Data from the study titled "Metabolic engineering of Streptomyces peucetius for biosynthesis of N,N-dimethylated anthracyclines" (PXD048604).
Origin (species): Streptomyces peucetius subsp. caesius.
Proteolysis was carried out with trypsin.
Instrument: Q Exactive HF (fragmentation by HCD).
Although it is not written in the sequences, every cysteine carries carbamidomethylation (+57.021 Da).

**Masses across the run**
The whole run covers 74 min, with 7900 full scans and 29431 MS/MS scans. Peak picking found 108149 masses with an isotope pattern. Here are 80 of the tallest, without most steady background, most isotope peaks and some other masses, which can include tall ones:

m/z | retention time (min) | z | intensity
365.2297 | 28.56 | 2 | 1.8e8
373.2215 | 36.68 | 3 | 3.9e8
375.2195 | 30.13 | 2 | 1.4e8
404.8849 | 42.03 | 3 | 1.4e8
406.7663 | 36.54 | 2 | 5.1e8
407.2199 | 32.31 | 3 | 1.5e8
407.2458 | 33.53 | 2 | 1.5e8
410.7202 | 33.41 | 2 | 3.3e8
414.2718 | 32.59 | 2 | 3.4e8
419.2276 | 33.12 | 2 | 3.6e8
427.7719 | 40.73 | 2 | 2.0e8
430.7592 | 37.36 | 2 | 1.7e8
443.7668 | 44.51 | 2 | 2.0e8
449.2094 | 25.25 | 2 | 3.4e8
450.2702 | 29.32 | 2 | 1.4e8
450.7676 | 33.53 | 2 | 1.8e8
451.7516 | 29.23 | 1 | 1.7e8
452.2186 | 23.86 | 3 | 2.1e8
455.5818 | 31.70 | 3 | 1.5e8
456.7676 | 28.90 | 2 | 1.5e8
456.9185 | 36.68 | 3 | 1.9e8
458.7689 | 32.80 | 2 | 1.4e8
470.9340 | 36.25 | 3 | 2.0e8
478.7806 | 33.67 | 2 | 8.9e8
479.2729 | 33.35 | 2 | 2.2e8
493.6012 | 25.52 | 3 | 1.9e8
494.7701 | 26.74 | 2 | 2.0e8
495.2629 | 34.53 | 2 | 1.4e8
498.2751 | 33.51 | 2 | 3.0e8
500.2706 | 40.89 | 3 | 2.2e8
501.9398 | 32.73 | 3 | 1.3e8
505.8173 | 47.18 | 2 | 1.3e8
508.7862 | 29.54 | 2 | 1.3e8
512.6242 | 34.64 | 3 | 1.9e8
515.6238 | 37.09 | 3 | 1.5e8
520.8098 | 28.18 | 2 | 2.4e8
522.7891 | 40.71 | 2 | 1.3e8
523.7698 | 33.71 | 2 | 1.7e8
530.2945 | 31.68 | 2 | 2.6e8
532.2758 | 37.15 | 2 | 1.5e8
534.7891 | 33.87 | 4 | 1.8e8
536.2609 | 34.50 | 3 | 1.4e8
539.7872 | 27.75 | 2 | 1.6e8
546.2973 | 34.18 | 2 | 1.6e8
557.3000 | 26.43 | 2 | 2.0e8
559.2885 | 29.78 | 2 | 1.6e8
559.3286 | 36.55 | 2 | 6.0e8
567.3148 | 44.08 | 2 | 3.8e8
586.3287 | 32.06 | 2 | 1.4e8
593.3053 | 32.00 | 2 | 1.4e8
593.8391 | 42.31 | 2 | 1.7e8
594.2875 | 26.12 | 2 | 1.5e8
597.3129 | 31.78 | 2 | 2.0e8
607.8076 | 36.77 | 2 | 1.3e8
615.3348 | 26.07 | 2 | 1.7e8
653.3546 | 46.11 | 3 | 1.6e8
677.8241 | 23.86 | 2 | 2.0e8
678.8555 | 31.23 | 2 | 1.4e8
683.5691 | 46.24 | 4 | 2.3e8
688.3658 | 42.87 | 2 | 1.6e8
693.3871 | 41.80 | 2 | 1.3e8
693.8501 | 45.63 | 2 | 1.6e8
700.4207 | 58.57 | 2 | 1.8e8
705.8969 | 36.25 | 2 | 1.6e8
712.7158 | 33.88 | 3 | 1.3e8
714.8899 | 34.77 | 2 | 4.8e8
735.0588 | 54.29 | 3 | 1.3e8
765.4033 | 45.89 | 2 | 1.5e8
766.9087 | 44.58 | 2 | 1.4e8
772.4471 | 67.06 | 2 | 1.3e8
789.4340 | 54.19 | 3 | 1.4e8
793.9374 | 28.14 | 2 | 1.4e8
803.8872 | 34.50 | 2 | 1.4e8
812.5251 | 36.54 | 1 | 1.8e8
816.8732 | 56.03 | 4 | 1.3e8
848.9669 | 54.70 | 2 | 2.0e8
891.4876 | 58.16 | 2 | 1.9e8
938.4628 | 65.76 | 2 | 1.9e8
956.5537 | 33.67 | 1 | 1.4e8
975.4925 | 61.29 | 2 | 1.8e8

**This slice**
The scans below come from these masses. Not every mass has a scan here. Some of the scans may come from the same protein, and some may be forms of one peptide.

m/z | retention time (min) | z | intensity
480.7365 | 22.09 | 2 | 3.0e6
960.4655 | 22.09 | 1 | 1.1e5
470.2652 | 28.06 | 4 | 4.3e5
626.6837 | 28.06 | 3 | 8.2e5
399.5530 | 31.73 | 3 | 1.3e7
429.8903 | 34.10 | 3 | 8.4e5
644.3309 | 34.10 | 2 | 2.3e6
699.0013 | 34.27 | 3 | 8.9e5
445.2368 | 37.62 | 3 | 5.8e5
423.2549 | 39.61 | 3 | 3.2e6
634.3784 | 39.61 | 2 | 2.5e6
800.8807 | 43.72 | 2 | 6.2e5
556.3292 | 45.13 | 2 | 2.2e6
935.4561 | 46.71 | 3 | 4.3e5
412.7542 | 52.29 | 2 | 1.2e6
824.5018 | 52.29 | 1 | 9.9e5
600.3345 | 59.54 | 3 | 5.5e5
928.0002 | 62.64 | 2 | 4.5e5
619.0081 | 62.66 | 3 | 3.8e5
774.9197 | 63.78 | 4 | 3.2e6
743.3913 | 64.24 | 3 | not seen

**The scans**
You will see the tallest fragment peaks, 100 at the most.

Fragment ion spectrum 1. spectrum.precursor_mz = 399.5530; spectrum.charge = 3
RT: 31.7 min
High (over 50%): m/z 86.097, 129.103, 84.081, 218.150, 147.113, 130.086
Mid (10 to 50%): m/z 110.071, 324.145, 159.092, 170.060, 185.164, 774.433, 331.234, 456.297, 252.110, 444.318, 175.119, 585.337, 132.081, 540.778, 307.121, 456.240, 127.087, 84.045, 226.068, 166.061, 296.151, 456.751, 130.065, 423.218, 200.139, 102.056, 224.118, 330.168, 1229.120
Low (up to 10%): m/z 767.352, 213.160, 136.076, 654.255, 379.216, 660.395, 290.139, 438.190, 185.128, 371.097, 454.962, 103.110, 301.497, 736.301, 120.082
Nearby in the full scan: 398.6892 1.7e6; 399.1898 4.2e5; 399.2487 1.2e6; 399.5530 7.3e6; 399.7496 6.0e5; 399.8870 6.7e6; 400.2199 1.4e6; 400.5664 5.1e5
Sequence: VWHNSELLAK (confident)
Fragment assignments:
- 84.045: Imm-E-H2O
- 84.081: Imm-K-NH3
- 86.097: Imm-L/I
- 102.056: Imm-E
- 110.071: Imm-H
- 129.103: y1-H2O
- 130.086: y1-NH3
- 147.113: y1
- 159.092: Imm-W
- 185.128: int. LA
- 200.139: y2-H2O
- 218.150: y2
- 252.110: int. HN
- 296.151: int. WH-CO
- 324.145: int. WH
- 330.168: int. SEL
- 331.234: y3
- 423.218: b3
- 438.190: int. WHN
- 444.318: y4
- 540.778: y9-NH3 2+
- 660.395: y6
- 736.301: b6-NH3
- 774.433: y7

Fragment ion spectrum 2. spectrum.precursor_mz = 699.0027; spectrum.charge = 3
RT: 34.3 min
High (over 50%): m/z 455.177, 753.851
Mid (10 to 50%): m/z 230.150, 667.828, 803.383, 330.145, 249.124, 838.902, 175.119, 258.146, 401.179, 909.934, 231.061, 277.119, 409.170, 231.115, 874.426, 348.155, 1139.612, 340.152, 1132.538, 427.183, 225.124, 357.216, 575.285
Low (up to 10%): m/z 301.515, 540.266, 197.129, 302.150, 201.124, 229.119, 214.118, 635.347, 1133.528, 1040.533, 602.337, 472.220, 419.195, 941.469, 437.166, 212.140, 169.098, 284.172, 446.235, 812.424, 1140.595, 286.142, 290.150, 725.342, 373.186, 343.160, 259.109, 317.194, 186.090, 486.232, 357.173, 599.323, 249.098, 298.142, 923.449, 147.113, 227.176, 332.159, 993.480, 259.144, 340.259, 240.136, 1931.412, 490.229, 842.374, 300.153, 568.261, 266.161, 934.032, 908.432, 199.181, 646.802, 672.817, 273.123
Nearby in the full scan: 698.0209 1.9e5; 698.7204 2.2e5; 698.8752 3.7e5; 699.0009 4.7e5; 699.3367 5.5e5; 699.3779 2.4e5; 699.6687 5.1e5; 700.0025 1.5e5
Sequence: EFAAAVGDANPAYTDREAAR (confident)
Fragment assignments:
- 169.098: int. PA
- 175.119: y1
- 214.118: int. AAA
- 249.124: a2
- 259.109: b2-H2O
- 277.119: b2
- 290.150: int. FAA
- 317.194: y3
- 330.145: b3-H2O
- 332.159: int. PAY
- 343.160: int. AVGD
- 348.155: b3
- 373.186: int. TDR
- 401.179: b4-H2O
- 419.195: b4
- 446.235: y4
- 472.220: b5-H2O
- 490.229: b5
- 575.285: y10 2+
- 602.337: y5
- 667.828: y12 2+
- 725.342: y13 2+
- 753.851: y14 2+
- 803.383: y15 2+
- 838.902: y16 2+
- 874.426: y17 2+
- 909.934: y18 2+
- 1132.538: y10-NH3

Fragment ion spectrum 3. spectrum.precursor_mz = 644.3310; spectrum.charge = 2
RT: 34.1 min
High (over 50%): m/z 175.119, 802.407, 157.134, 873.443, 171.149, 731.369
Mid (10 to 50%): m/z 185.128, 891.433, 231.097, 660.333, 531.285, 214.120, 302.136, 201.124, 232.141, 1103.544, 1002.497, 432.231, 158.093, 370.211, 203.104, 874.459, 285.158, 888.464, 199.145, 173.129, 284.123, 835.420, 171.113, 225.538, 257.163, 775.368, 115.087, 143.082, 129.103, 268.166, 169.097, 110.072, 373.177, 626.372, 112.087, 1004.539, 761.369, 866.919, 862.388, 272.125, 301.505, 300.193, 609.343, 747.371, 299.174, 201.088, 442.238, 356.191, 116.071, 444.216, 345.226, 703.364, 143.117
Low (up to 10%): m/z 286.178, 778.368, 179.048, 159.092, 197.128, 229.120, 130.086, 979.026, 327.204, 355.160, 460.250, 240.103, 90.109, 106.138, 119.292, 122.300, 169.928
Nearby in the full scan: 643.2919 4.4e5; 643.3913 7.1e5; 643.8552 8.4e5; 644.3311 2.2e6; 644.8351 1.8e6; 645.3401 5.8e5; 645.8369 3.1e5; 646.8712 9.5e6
Sequence: AITEAAAEVAEGR (confident)
Fragment assignments:
- 112.087: Imm-R-NH3
- 157.134: a2
- 158.093: y1-NH3
- 175.119: y1
- 185.128: b2
- 214.120: int. AAA
- 232.141: y2
- 268.166: b3-H2O
- 272.125: int. EAA
- 284.123: int. TEA-H2O
- 286.178: b3
- 302.136: int. TEA
- 531.285: y5
- 660.333: y6
- 731.369: y7
- 802.407: y8
- 873.443: y9
- 1002.497: y10
- 1103.544: y11

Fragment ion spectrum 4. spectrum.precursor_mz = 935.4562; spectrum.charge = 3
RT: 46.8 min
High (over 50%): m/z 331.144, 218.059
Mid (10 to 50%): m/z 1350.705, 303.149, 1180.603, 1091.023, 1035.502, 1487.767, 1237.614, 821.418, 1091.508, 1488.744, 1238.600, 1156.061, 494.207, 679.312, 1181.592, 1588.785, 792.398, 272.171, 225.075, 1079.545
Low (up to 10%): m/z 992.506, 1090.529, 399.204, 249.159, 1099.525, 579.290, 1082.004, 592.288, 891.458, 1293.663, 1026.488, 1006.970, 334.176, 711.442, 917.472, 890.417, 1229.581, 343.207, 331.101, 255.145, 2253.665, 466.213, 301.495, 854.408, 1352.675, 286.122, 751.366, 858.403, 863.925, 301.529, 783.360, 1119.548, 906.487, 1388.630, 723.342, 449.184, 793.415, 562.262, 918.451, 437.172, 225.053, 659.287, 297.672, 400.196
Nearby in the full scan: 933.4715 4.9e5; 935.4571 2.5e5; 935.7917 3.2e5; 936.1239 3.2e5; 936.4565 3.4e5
Sequence: CGIYLQGGTEHTHGITSSLLSNTAMR (confident)
Fragment assignments:
- 218.059: b2
- 303.149: a3
- 331.144: b3
- 334.176: int. GIY
- 494.207: b4
- 592.288: y5
- 659.287: b12 2+
- 679.312: y6
- 792.398: y7
- 854.408: b16-H2O 2+
- 992.506: y9
- 1006.970: b19 2+
- 1026.488: y20-H2O 2+
- 1035.502: y20 2+
- 1079.545: y10
- 1090.529: y21-H2O 2+
- 1091.023: y21-NH3 2+
- 1099.525: y21 2+
- 1156.061: y22 2+
- 1180.603: y11
- 1237.614: y23 2+
- 1293.663: y12
- 1350.705: y13
- 1487.767: y14
- 1588.785: y15

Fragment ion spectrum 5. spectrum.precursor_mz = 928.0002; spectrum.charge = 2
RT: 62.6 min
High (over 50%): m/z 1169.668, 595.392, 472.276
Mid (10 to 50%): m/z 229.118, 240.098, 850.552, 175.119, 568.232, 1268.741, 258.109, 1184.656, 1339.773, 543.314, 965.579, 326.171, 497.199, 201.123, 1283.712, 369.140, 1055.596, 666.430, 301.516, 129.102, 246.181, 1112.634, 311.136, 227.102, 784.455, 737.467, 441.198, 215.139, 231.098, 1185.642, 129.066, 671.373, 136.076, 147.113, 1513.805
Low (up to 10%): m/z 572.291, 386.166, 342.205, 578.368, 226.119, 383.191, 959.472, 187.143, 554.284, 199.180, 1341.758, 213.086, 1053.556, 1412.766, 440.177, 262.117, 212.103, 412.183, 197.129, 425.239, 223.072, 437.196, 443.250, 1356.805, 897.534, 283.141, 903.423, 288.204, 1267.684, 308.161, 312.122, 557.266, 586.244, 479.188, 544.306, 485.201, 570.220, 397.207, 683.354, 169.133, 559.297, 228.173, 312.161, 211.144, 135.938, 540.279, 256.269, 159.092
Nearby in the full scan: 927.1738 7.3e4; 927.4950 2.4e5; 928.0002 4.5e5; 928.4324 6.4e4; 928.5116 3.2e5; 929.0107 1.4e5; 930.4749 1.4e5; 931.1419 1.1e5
Sequence: VELTEVESALLQAPEVK (probable)
Fragment assignments:
- 129.102: y1-H2O
- 147.113: y1
- 201.123: a2
- 229.118: b2
- 246.181: y2
- 308.161: int. PEV-H2O
- 326.171: int. PEV
- 342.205: b3
- 397.207: int. APEV
- 425.239: b4-H2O
- 443.250: b4
- 472.276: y4
- 543.314: y5
- 554.284: b5-H2O
- 572.291: b5
- 784.455: y7
- 897.534: y8
- 1053.556: b10-H2O
- 1055.596: y10
- 1184.656: b11
- 1283.712: y12
- 1412.766: y13
- 1513.805: y14

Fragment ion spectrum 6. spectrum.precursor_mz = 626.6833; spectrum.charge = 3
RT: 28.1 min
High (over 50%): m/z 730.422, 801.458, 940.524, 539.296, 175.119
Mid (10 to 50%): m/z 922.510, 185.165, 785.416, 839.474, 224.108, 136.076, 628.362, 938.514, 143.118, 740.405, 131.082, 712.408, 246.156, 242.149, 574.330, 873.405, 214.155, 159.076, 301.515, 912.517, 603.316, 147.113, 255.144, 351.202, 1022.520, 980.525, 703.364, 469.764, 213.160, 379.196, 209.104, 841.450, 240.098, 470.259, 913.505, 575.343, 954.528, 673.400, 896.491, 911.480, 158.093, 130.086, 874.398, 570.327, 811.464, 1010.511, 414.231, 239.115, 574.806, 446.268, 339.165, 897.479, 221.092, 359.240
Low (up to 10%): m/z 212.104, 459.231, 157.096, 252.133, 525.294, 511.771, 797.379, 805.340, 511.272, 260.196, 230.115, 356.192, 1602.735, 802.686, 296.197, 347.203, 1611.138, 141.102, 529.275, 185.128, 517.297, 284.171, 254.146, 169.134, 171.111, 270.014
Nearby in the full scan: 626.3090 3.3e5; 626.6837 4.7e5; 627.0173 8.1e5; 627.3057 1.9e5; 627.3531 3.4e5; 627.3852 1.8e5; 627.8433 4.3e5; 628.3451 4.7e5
Sequence: SAGSRPIAVTHAGVQVATR (confident)
From: Diaminopimelate decarboxylase (OGH68_14110, A0ABY6I671)
Fragment assignments:
- 131.082: a2
- 143.118: int. AV-CO
- 157.096: int. GV
- 158.093: y1-NH3
- 159.076: b2
- 171.111: int. AV
- 175.119: y1
- 185.128: int. IA
- 209.104: int. HA
- 239.115: int. TH
- 347.203: y3
- 356.192: int. AGVQ
- 446.268: y4
- 459.231: b5
- 469.764: y9 2+
- 511.771: y10-NH3 2+
- 539.296: b11 2+
- 574.330: y5
- 574.806: b12 2+
- 603.316: b13 2+
- 673.400: y6
- 712.408: y7-H2O
- 730.422: y7
- 740.405: b8
- 801.458: y8
- 839.474: b9
- 922.510: b10-H2O
- 938.514: y9
- 940.524: b10

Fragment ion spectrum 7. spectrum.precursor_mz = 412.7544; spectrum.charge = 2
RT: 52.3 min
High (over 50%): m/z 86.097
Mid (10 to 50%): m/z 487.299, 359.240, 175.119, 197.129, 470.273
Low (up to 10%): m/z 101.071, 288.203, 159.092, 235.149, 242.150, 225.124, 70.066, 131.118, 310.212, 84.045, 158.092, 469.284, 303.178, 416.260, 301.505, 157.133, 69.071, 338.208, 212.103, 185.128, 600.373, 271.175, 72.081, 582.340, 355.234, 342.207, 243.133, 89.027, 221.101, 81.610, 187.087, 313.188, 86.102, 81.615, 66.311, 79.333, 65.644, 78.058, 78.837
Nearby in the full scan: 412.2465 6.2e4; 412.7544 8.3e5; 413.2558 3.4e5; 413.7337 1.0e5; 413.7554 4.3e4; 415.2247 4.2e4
Sequence: [Gln->pyro-Glu]-QLIQALR (confident)
From: Lrp/AsnC family transcriptional regulator (OGH68_21075, A0ABY6IBX4)
Fragment assignments:
- 84.045: a1
- 86.097: Imm-L/I
- 101.071: Imm-Q
- 157.133: int. AL-CO
- 158.092: y1-NH3
- 175.119: y1
- 185.128: int. AL
- 197.129: a2
- 225.124: b2
- 242.150: int. IQ
- 271.175: y2-NH3
- 288.203: y2
- 310.212: a3
- 313.188: int. IQA
- 338.208: b3
- 355.234: int. LIQ
- 359.240: y3
- 470.273: y4-NH3
- 487.299: y4

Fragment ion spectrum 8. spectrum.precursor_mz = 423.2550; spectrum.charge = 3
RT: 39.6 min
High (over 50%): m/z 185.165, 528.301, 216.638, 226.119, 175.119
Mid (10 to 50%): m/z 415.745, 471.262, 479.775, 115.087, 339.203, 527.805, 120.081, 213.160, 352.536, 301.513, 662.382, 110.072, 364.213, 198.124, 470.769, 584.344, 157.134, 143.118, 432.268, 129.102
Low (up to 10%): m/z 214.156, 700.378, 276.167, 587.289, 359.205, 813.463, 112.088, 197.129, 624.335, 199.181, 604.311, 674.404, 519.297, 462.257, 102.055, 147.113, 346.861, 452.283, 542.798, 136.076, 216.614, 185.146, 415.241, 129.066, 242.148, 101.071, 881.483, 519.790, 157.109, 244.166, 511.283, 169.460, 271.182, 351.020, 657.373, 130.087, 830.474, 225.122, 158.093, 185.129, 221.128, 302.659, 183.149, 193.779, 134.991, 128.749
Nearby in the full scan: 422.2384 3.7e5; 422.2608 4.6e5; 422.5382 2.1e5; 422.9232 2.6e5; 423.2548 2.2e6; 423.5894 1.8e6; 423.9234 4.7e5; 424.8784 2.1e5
Sequence: VLPQLLGDTRR (confident)
From: HIT domain-containing protein (OGH68_06295, A0ABY6I548)
Fragment assignments:
- 101.071: Imm-Q
- 112.088: Imm-R-NH3
- 157.109: y1-H2O
- 158.093: y1-NH3
- 175.119: y1
- 185.165: a2
- 198.124: int. PQ-CO
- 213.160: b2
- 214.156: int. QL-CO
- 216.638: y3 2+
- 226.119: int. PQ
- 242.148: int. QL
- 302.659: y5 2+
- 339.203: int. LPQ
- 352.536: y9 3+
- 359.205: y6 2+
- 415.241: y3-NH3
- 415.745: y7 2+
- 432.268: y3
- 452.283: int. LPQL
- 470.769: y8-H2O 2+
- 471.262: y8-NH3 2+
- 479.775: y8 2+
- 519.297: y9-H2O 2+
- 519.790: y9-NH3 2+
- 528.301: y9 2+
- 587.289: y5-NH3
- 604.311: y5
- 624.335: int. PQLLGD
- 700.378: y6-NH3
- 813.463: y7-NH3
- 830.474: y7

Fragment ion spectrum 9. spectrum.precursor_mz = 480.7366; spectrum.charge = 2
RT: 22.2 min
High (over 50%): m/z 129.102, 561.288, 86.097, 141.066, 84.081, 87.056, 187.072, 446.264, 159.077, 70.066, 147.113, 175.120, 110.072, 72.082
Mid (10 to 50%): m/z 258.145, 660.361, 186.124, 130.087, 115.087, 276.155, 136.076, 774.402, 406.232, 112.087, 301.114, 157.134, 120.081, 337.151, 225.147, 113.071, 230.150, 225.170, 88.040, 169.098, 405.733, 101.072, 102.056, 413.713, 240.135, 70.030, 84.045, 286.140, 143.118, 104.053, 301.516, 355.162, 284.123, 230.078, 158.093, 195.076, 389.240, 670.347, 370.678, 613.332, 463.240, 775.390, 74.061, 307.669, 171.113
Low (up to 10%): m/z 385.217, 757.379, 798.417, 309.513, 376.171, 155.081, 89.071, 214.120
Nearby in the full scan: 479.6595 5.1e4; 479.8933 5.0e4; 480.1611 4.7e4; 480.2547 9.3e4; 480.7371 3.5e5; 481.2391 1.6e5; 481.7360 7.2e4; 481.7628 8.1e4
Sequence: ADNVDGLEK (confident)
From: Lrp/AsnC family transcriptional regulator (OGH68_21075, A0ABY6IBX4)
Fragment assignments:
- 72.082: Imm-V
- 84.045: Imm-E-H2O
- 84.081: Imm-K-NH3
- 86.097: Imm-L/I
- 87.056: Imm-N
- 88.040: Imm-D
- 102.056: Imm-E
- 129.102: y1-H2O
- 130.087: y1-NH3
- 147.113: y1
- 159.077: a2
- 187.072: b2
- 258.145: y2-H2O
- 276.155: y2
- 286.140: int. DGL
- 301.114: b3
- 389.240: y3
- 446.264: y4
- 561.288: y5
- 660.361: y6
- 757.379: y7-NH3
- 774.402: y7

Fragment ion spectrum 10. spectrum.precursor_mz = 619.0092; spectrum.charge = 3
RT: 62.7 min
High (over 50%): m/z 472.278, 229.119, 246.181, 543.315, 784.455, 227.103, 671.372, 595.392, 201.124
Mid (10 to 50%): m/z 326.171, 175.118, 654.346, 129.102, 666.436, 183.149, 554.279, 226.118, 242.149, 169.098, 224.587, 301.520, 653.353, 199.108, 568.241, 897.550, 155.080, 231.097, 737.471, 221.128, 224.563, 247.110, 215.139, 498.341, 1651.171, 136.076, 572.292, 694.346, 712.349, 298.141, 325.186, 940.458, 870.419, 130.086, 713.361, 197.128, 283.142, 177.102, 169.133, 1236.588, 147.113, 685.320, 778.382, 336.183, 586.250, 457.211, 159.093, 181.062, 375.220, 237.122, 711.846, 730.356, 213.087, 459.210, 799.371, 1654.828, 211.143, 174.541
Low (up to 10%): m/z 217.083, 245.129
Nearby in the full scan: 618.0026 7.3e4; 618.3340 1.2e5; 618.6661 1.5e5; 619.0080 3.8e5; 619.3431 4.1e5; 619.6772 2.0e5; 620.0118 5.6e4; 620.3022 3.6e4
The same neutral mass as scan 5, at another charge and at about the same time. Recurring here: that scan's b2, b5, y1, y2, y4, y5, y7 and y8.
Sequence: VELTEVESALLQAPEVK (confident)
Fragment assignments:
- 129.102: y1-H2O
- 130.086: y1-NH3
- 147.113: y1
- 169.098: int. AP
- 197.128: int. LT-H2O
- 199.108: int. PE-CO
- 201.124: a2
- 213.087: int. TE-H2O
- 215.139: int. LT
- 217.083: int. ES
- 227.103: int. PE
- 229.119: b2
- 231.097: int. TE
- 242.149: int. LQ
- 246.181: y2
- 298.141: int. APE
- 326.171: int. PEV
- 375.220: y3
- 459.210: int. TEVE
- 472.278: y4
- 543.315: y5
- 554.279: b5-H2O
- 572.292: b5
- 653.353: b6-H2O
- 654.346: y6-NH3
- 671.372: b6
- 784.455: y7
- 897.550: y8
- 940.458: b9-H2O

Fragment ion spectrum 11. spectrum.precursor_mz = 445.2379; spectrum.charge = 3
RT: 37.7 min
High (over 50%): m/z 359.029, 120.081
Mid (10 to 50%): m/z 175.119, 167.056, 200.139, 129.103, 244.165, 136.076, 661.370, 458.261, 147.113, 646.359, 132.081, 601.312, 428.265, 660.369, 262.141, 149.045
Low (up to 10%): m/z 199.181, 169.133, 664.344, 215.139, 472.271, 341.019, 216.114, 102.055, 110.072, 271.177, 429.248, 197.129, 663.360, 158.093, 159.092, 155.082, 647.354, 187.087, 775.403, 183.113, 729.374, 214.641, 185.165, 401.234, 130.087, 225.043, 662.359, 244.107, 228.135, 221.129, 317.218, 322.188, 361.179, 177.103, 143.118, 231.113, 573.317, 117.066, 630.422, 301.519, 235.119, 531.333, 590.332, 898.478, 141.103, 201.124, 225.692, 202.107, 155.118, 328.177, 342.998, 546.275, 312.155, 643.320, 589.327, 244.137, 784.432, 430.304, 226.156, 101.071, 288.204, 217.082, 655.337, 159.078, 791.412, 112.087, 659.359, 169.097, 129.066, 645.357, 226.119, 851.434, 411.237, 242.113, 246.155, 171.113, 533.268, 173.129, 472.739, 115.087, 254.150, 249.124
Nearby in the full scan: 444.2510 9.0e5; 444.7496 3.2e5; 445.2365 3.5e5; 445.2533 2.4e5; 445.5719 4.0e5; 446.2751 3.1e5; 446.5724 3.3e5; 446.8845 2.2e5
Sequence: RMLAEAGFPVDK (confident)
Fragment assignments:
- 102.055: Imm-E
- 112.087: Imm-R-NH3
- 120.081: Imm-F
- 129.103: y1-H2O
- 130.087: y1-NH3
- 147.113: y1
- 201.124: b3 2+
- 262.141: y2
- 401.234: b3
- 458.261: y4
- 472.271: b4
- 573.317: a5
- 601.312: b5
- 662.359: y6
- 729.374: b7

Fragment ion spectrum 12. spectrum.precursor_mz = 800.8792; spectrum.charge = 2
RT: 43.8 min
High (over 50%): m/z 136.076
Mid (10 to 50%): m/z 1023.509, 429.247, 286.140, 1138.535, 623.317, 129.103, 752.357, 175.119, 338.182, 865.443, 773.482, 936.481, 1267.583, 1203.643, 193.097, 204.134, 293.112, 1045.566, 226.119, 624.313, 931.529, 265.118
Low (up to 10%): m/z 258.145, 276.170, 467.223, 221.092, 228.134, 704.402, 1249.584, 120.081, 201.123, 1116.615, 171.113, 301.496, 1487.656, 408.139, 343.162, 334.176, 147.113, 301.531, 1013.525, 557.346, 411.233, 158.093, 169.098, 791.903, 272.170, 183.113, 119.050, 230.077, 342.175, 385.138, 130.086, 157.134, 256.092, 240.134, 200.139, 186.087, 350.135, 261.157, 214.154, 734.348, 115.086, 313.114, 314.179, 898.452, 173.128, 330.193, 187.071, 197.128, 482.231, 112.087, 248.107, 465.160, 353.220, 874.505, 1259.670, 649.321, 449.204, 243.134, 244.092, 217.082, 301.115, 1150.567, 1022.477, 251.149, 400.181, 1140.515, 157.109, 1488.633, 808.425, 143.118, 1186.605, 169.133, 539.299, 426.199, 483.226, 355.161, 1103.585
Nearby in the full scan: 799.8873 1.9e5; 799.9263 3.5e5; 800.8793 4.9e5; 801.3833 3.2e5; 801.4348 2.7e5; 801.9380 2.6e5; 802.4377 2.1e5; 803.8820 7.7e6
Sequence: LGYEDSALEGVEYR (confident)
From: RNA polymerase sigma factor SigF (OGH68_17730, A0ABY6I811)
Fragment assignments:
- 112.087: Imm-R-NH3
- 136.076: Imm-Y
- 143.118: a2
- 157.109: y1-H2O
- 158.093: y1-NH3
- 171.113: b2
- 175.119: y1
- 187.071: int. EG
- 193.097: int. GY-CO
- 221.092: int. GY
- 243.134: int. LE
- 265.118: int. YE-CO
- 293.112: int. YE
- 334.176: b3
- 338.182: y2
- 350.135: int. GYE
- 408.139: int. YED
- 449.204: int. GVEY
- 465.160: int. GYED
- 467.223: y3
- 623.317: y5
- 734.348: y6-H2O
- 752.357: y6
- 865.443: y7
- 936.481: y8
- 1023.509: y9
- 1138.535: y10
- 1249.584: y11-H2O
- 1267.583: y11
- 1487.656: y13
Probably co-isolated: GDLLSANGGIFKPQGK (2+, m/z 801.44): y1 147.113, y2 204.134, b3 286.140, y4 429.247, y11 1116.615, y12 1203.643

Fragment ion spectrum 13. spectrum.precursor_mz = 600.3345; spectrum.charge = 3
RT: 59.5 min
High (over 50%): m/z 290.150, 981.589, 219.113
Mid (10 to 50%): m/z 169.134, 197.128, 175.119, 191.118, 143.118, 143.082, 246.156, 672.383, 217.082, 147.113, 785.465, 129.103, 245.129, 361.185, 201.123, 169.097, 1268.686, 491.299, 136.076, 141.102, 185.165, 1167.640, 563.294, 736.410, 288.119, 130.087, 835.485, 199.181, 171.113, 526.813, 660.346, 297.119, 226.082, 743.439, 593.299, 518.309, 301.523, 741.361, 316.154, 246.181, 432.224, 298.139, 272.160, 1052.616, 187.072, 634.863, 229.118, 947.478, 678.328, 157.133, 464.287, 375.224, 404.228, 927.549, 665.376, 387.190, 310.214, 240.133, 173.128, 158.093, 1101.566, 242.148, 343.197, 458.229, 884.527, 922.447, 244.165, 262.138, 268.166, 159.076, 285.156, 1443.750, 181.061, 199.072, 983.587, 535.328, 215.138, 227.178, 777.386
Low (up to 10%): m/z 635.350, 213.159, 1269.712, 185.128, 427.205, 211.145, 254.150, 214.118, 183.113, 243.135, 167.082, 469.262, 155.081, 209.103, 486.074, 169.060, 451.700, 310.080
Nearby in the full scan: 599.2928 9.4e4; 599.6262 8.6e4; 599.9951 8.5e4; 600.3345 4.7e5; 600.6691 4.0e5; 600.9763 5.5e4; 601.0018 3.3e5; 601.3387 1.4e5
Sequence: AAFAAVTDAPVLHAFAVK (confident)
From: Diaminopimelate decarboxylase (OGH68_14110, A0ABY6I671)
Fragment assignments:
- 129.103: y1-H2O
- 130.087: y1-NH3
- 143.082: b2
- 147.113: y1
- 242.148: int. AAV
- 246.181: y2
- 254.150: int. AVT-H2O
- 268.166: y5 2+
- 272.160: int. AVT
- 288.119: int. TDA
- 290.150: b3
- 310.214: int. PVL
- 343.197: int. AAVT
- 361.185: b4
- 387.190: int. AVTD
- 404.228: a5
- 432.224: b5
- 464.287: y4
- 491.299: y9 2+
- 518.309: y10-NH3 2+
- 526.813: y10 2+
- 535.328: y5
- 665.376: int. PVLHAF
- 672.383: y6
- 785.465: y7
- 884.527: y8
- 981.589: y9
- 1052.616: y10
- 1167.640: y11
- 1268.686: y12

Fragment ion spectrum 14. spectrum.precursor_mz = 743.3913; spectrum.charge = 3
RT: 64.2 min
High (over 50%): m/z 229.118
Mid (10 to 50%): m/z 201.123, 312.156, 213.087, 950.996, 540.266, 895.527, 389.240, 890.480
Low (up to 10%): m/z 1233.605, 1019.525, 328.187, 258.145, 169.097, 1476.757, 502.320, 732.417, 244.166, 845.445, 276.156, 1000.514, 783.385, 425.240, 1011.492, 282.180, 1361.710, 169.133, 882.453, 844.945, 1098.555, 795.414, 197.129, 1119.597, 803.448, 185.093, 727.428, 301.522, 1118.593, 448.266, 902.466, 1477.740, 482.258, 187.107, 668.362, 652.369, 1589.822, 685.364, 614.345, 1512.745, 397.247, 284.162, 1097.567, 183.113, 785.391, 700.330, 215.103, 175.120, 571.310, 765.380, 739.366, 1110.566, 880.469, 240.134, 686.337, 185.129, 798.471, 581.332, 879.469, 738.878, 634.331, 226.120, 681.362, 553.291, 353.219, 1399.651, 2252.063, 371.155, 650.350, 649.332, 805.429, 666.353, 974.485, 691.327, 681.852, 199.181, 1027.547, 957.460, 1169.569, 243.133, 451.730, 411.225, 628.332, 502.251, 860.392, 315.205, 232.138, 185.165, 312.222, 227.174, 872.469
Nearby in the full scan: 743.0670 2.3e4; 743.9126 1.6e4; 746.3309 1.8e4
Sequence: VEVPDVLDKDVESATEILEK (confident)
Fragment assignments:
- 169.133: int. VP-CO
- 185.093: int. PD-CO
- 187.107: int. DV-CO
- 197.129: int. VP
- 199.181: int. IL-CO
- 201.123: a2
- 213.087: int. PD
- 215.103: int. DV
- 227.174: int. IL
- 229.118: b2
- 243.133: int. EI
- 258.145: y2-H2O
- 276.156: y2
- 312.156: int. VPD
- 328.187: b3
- 389.240: y3
- 397.247: a4
- 411.225: int. VPDV
- 425.240: b4
- 502.320: y4
- 540.266: b5
- 614.345: y5-NH3
- 634.331: y17 3+
- 668.362: int. PDVLDK
- 681.362: y12 2+
- 732.417: y6
- 738.878: y13 2+
- 795.414: y14 2+
- 803.448: y7
- 844.945: y15 2+
- 845.445: y15 2+ isotope
- 872.469: y8-H2O
- 890.480: y8
- 902.466: y16 2+
- 950.996: y17 2+
- 1000.514: y18 2+
- 1019.525: y9
- 1110.566: b10
- 1118.593: y10
- 1119.597: y10 isotope
- 1233.605: y11
- 1361.710: y12
- 1476.757: y13
- 1589.822: y14

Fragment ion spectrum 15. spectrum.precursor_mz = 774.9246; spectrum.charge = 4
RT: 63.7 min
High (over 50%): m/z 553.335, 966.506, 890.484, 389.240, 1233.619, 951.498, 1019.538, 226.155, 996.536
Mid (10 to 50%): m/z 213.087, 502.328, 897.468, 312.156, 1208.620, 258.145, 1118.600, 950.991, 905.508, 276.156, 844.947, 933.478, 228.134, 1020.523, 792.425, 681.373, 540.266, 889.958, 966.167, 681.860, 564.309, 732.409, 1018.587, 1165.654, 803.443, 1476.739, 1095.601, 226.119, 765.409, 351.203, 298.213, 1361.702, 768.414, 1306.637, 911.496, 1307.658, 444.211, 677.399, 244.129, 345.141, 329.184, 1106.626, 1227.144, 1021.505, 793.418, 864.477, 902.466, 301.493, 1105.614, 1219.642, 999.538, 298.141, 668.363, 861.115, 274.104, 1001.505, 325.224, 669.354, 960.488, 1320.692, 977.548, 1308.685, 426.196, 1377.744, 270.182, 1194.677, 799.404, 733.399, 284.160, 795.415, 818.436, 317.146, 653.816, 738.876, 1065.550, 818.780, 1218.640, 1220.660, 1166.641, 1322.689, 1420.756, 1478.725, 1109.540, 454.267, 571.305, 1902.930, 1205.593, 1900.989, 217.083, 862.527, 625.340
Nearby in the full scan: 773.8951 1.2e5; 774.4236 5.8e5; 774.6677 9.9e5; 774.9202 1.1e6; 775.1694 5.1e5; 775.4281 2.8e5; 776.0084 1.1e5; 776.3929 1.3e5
Sequence: VVVSEGAPKVEVPDVLDKDVESATEILEK via the M+2 peak (probable)
Fragment assignments:
- 226.119: int. GAP
- 258.145: y2-H2O
- 274.104: int. SEG
- 276.156: y2
- 298.213: b3
- 312.156: int. VPD
- 325.224: int. PKV
- 345.141: int. SEGA
- 389.240: y3
- 454.267: int. PKVE
- 502.328: y4
- 540.266: int. PDVLD
- 553.335: int. PKVEV
- 571.305: b6
- 668.363: int. PDVLDK
- 681.373: y12 2+
- 732.409: y6
- 738.876: y13 2+
- 795.415: y14 2+
- 803.443: y7
- 818.436: y22 3+
- 844.947: y15 2+
- 861.115: y24 3+
- 890.484: y8
- 902.466: y16 2+
- 950.991: y17 2+
- 951.498: y17 2+ isotope
- 966.167: y27 3+
- 966.506: y27 3+ isotope
- 1001.505: y9-H2O
- 1019.538: y9
- 1095.601: b11
- 1118.600: y10
- 1194.677: b12
- 1218.640: y22-NH3 2+
- 1227.144: y22 2+
- 1233.619: y11
- 1361.702: y12
- 1476.739: y13
- 1900.989: y17

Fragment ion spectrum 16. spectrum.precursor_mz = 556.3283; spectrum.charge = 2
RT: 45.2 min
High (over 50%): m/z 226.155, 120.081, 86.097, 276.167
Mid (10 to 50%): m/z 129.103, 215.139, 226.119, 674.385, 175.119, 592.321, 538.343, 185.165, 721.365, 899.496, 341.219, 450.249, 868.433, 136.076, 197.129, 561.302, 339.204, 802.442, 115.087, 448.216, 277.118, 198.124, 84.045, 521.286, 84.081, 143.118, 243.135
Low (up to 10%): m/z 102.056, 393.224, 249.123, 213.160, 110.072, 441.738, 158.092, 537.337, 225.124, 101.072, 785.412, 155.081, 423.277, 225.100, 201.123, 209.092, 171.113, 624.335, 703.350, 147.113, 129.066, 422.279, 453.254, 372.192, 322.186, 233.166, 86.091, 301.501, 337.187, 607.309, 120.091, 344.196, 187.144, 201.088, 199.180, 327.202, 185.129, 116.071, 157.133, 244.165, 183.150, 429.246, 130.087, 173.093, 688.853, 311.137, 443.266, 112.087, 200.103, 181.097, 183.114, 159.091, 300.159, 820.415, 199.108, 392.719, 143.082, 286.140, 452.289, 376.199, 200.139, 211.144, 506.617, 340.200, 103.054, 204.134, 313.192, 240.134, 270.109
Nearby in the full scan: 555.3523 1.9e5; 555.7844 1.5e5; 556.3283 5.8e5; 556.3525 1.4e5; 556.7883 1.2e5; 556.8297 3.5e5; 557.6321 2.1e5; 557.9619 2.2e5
Compared with scan 8, the neutral mass is about 156.10 Da lighter. Shared peaks include that scan's b2 and y1. Shifted by that mass, divided by the ion's charge: scan 8's y3 to 276.167 (y2 here), y5 to 448.216 (y4 here), y7 to 674.385 (y6 here), y9 2+ to 450.249 (y8 2+ here).
Sequence: VLPQLLGDTR (confident)
From: HIT domain-containing protein (OGH68_06295, A0ABY6I548)
Fragment assignments:
- 84.045: Imm-Q-NH3
- 86.097: Imm-L/I
- 101.072: Imm-Q
- 112.087: Imm-R-NH3
- 158.092: y1-NH3
- 175.119: y1
- 185.165: a2
- 213.160: b2
- 276.167: y2
- 286.140: int. LGD
- 339.204: int. LPQ
- 392.719: y7-H2O 2+
- 441.738: y8-NH3 2+
- 448.216: y4
- 450.249: y8 2+
- 452.289: int. LPQL
- 561.302: y5
- 624.335: int. PQLLGD
- 674.385: y6
- 785.412: y7-NH3
- 802.442: y7
- 899.496: y8

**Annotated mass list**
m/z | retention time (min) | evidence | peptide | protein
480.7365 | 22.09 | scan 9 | ADNVDGLEK | Lrp/AsnC family transcriptional regulator (A0ABY6IBX4)
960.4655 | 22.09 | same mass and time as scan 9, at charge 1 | ADNVDGLEK | Lrp/AsnC family transcriptional regulator (A0ABY6IBX4)
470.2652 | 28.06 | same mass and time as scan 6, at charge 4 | SAGSRPIAVTHAGVQVATR | Diaminopimelate decarboxylase (A0ABY6I671)
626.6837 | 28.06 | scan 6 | SAGSRPIAVTHAGVQVATR | Diaminopimelate decarboxylase (A0ABY6I671)
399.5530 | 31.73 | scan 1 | VWHNSELLAK | -
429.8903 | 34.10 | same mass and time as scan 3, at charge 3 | AITEAAAEVAEGR | -
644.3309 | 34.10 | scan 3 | AITEAAAEVAEGR | -
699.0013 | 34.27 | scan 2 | EFAAAVGDANPAYTDREAAR | -
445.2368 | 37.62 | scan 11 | RMLAEAGFPVDK | -
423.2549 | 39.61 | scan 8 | VLPQLLGDTRR | HIT domain-containing protein (A0ABY6I548)
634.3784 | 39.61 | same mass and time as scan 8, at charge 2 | VLPQLLGDTRR | HIT domain-containing protein (A0ABY6I548)
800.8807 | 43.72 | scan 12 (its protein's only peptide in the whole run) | LGYEDSALEGVEYR | RNA polymerase sigma factor SigF (A0ABY6I811) (rests on one peptide)
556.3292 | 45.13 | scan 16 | VLPQLLGDTR | HIT domain-containing protein (A0ABY6I548)
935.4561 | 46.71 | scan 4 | CGIYLQGGTEHTHGITSSLLSNTAMR | -
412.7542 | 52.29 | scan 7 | [Gln->pyro-Glu]-QLIQALR | Lrp/AsnC family transcriptional regulator (A0ABY6IBX4)
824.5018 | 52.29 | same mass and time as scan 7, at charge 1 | [Gln->pyro-Glu]-QLIQALR | Lrp/AsnC family transcriptional regulator (A0ABY6IBX4)
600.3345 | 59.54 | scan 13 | AAFAAVTDAPVLHAFAVK | Diaminopimelate decarboxylase (A0ABY6I671)
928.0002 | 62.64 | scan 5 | VELTEVESALLQAPEVK | -
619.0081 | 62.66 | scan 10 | VELTEVESALLQAPEVK | -
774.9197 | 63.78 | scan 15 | VVVSEGAPKVEVPDVLDKDVESATEILEK via the M+2 peak | -
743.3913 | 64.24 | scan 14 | VEVPDVLDKDVESATEILEK | -

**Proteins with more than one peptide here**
- Scans 6 and 13: 2 peptides of Diaminopimelate decarboxylase (OGH68_14110, A0ABY6I671). These scans cover residues 43-60 and 300-318 of its 438 residues.
- Scans 7 and 9: 2 peptides of Lrp/AsnC family transcriptional regulator (OGH68_21075, A0ABY6IBX4). These scans cover residues 7-13 and 108-116 of its 151 residues.
- Scans 8 and 16: 2 peptides of HIT domain-containing protein (OGH68_06295, A0ABY6I548). These scans cover residues 168-178 of its 187 residues.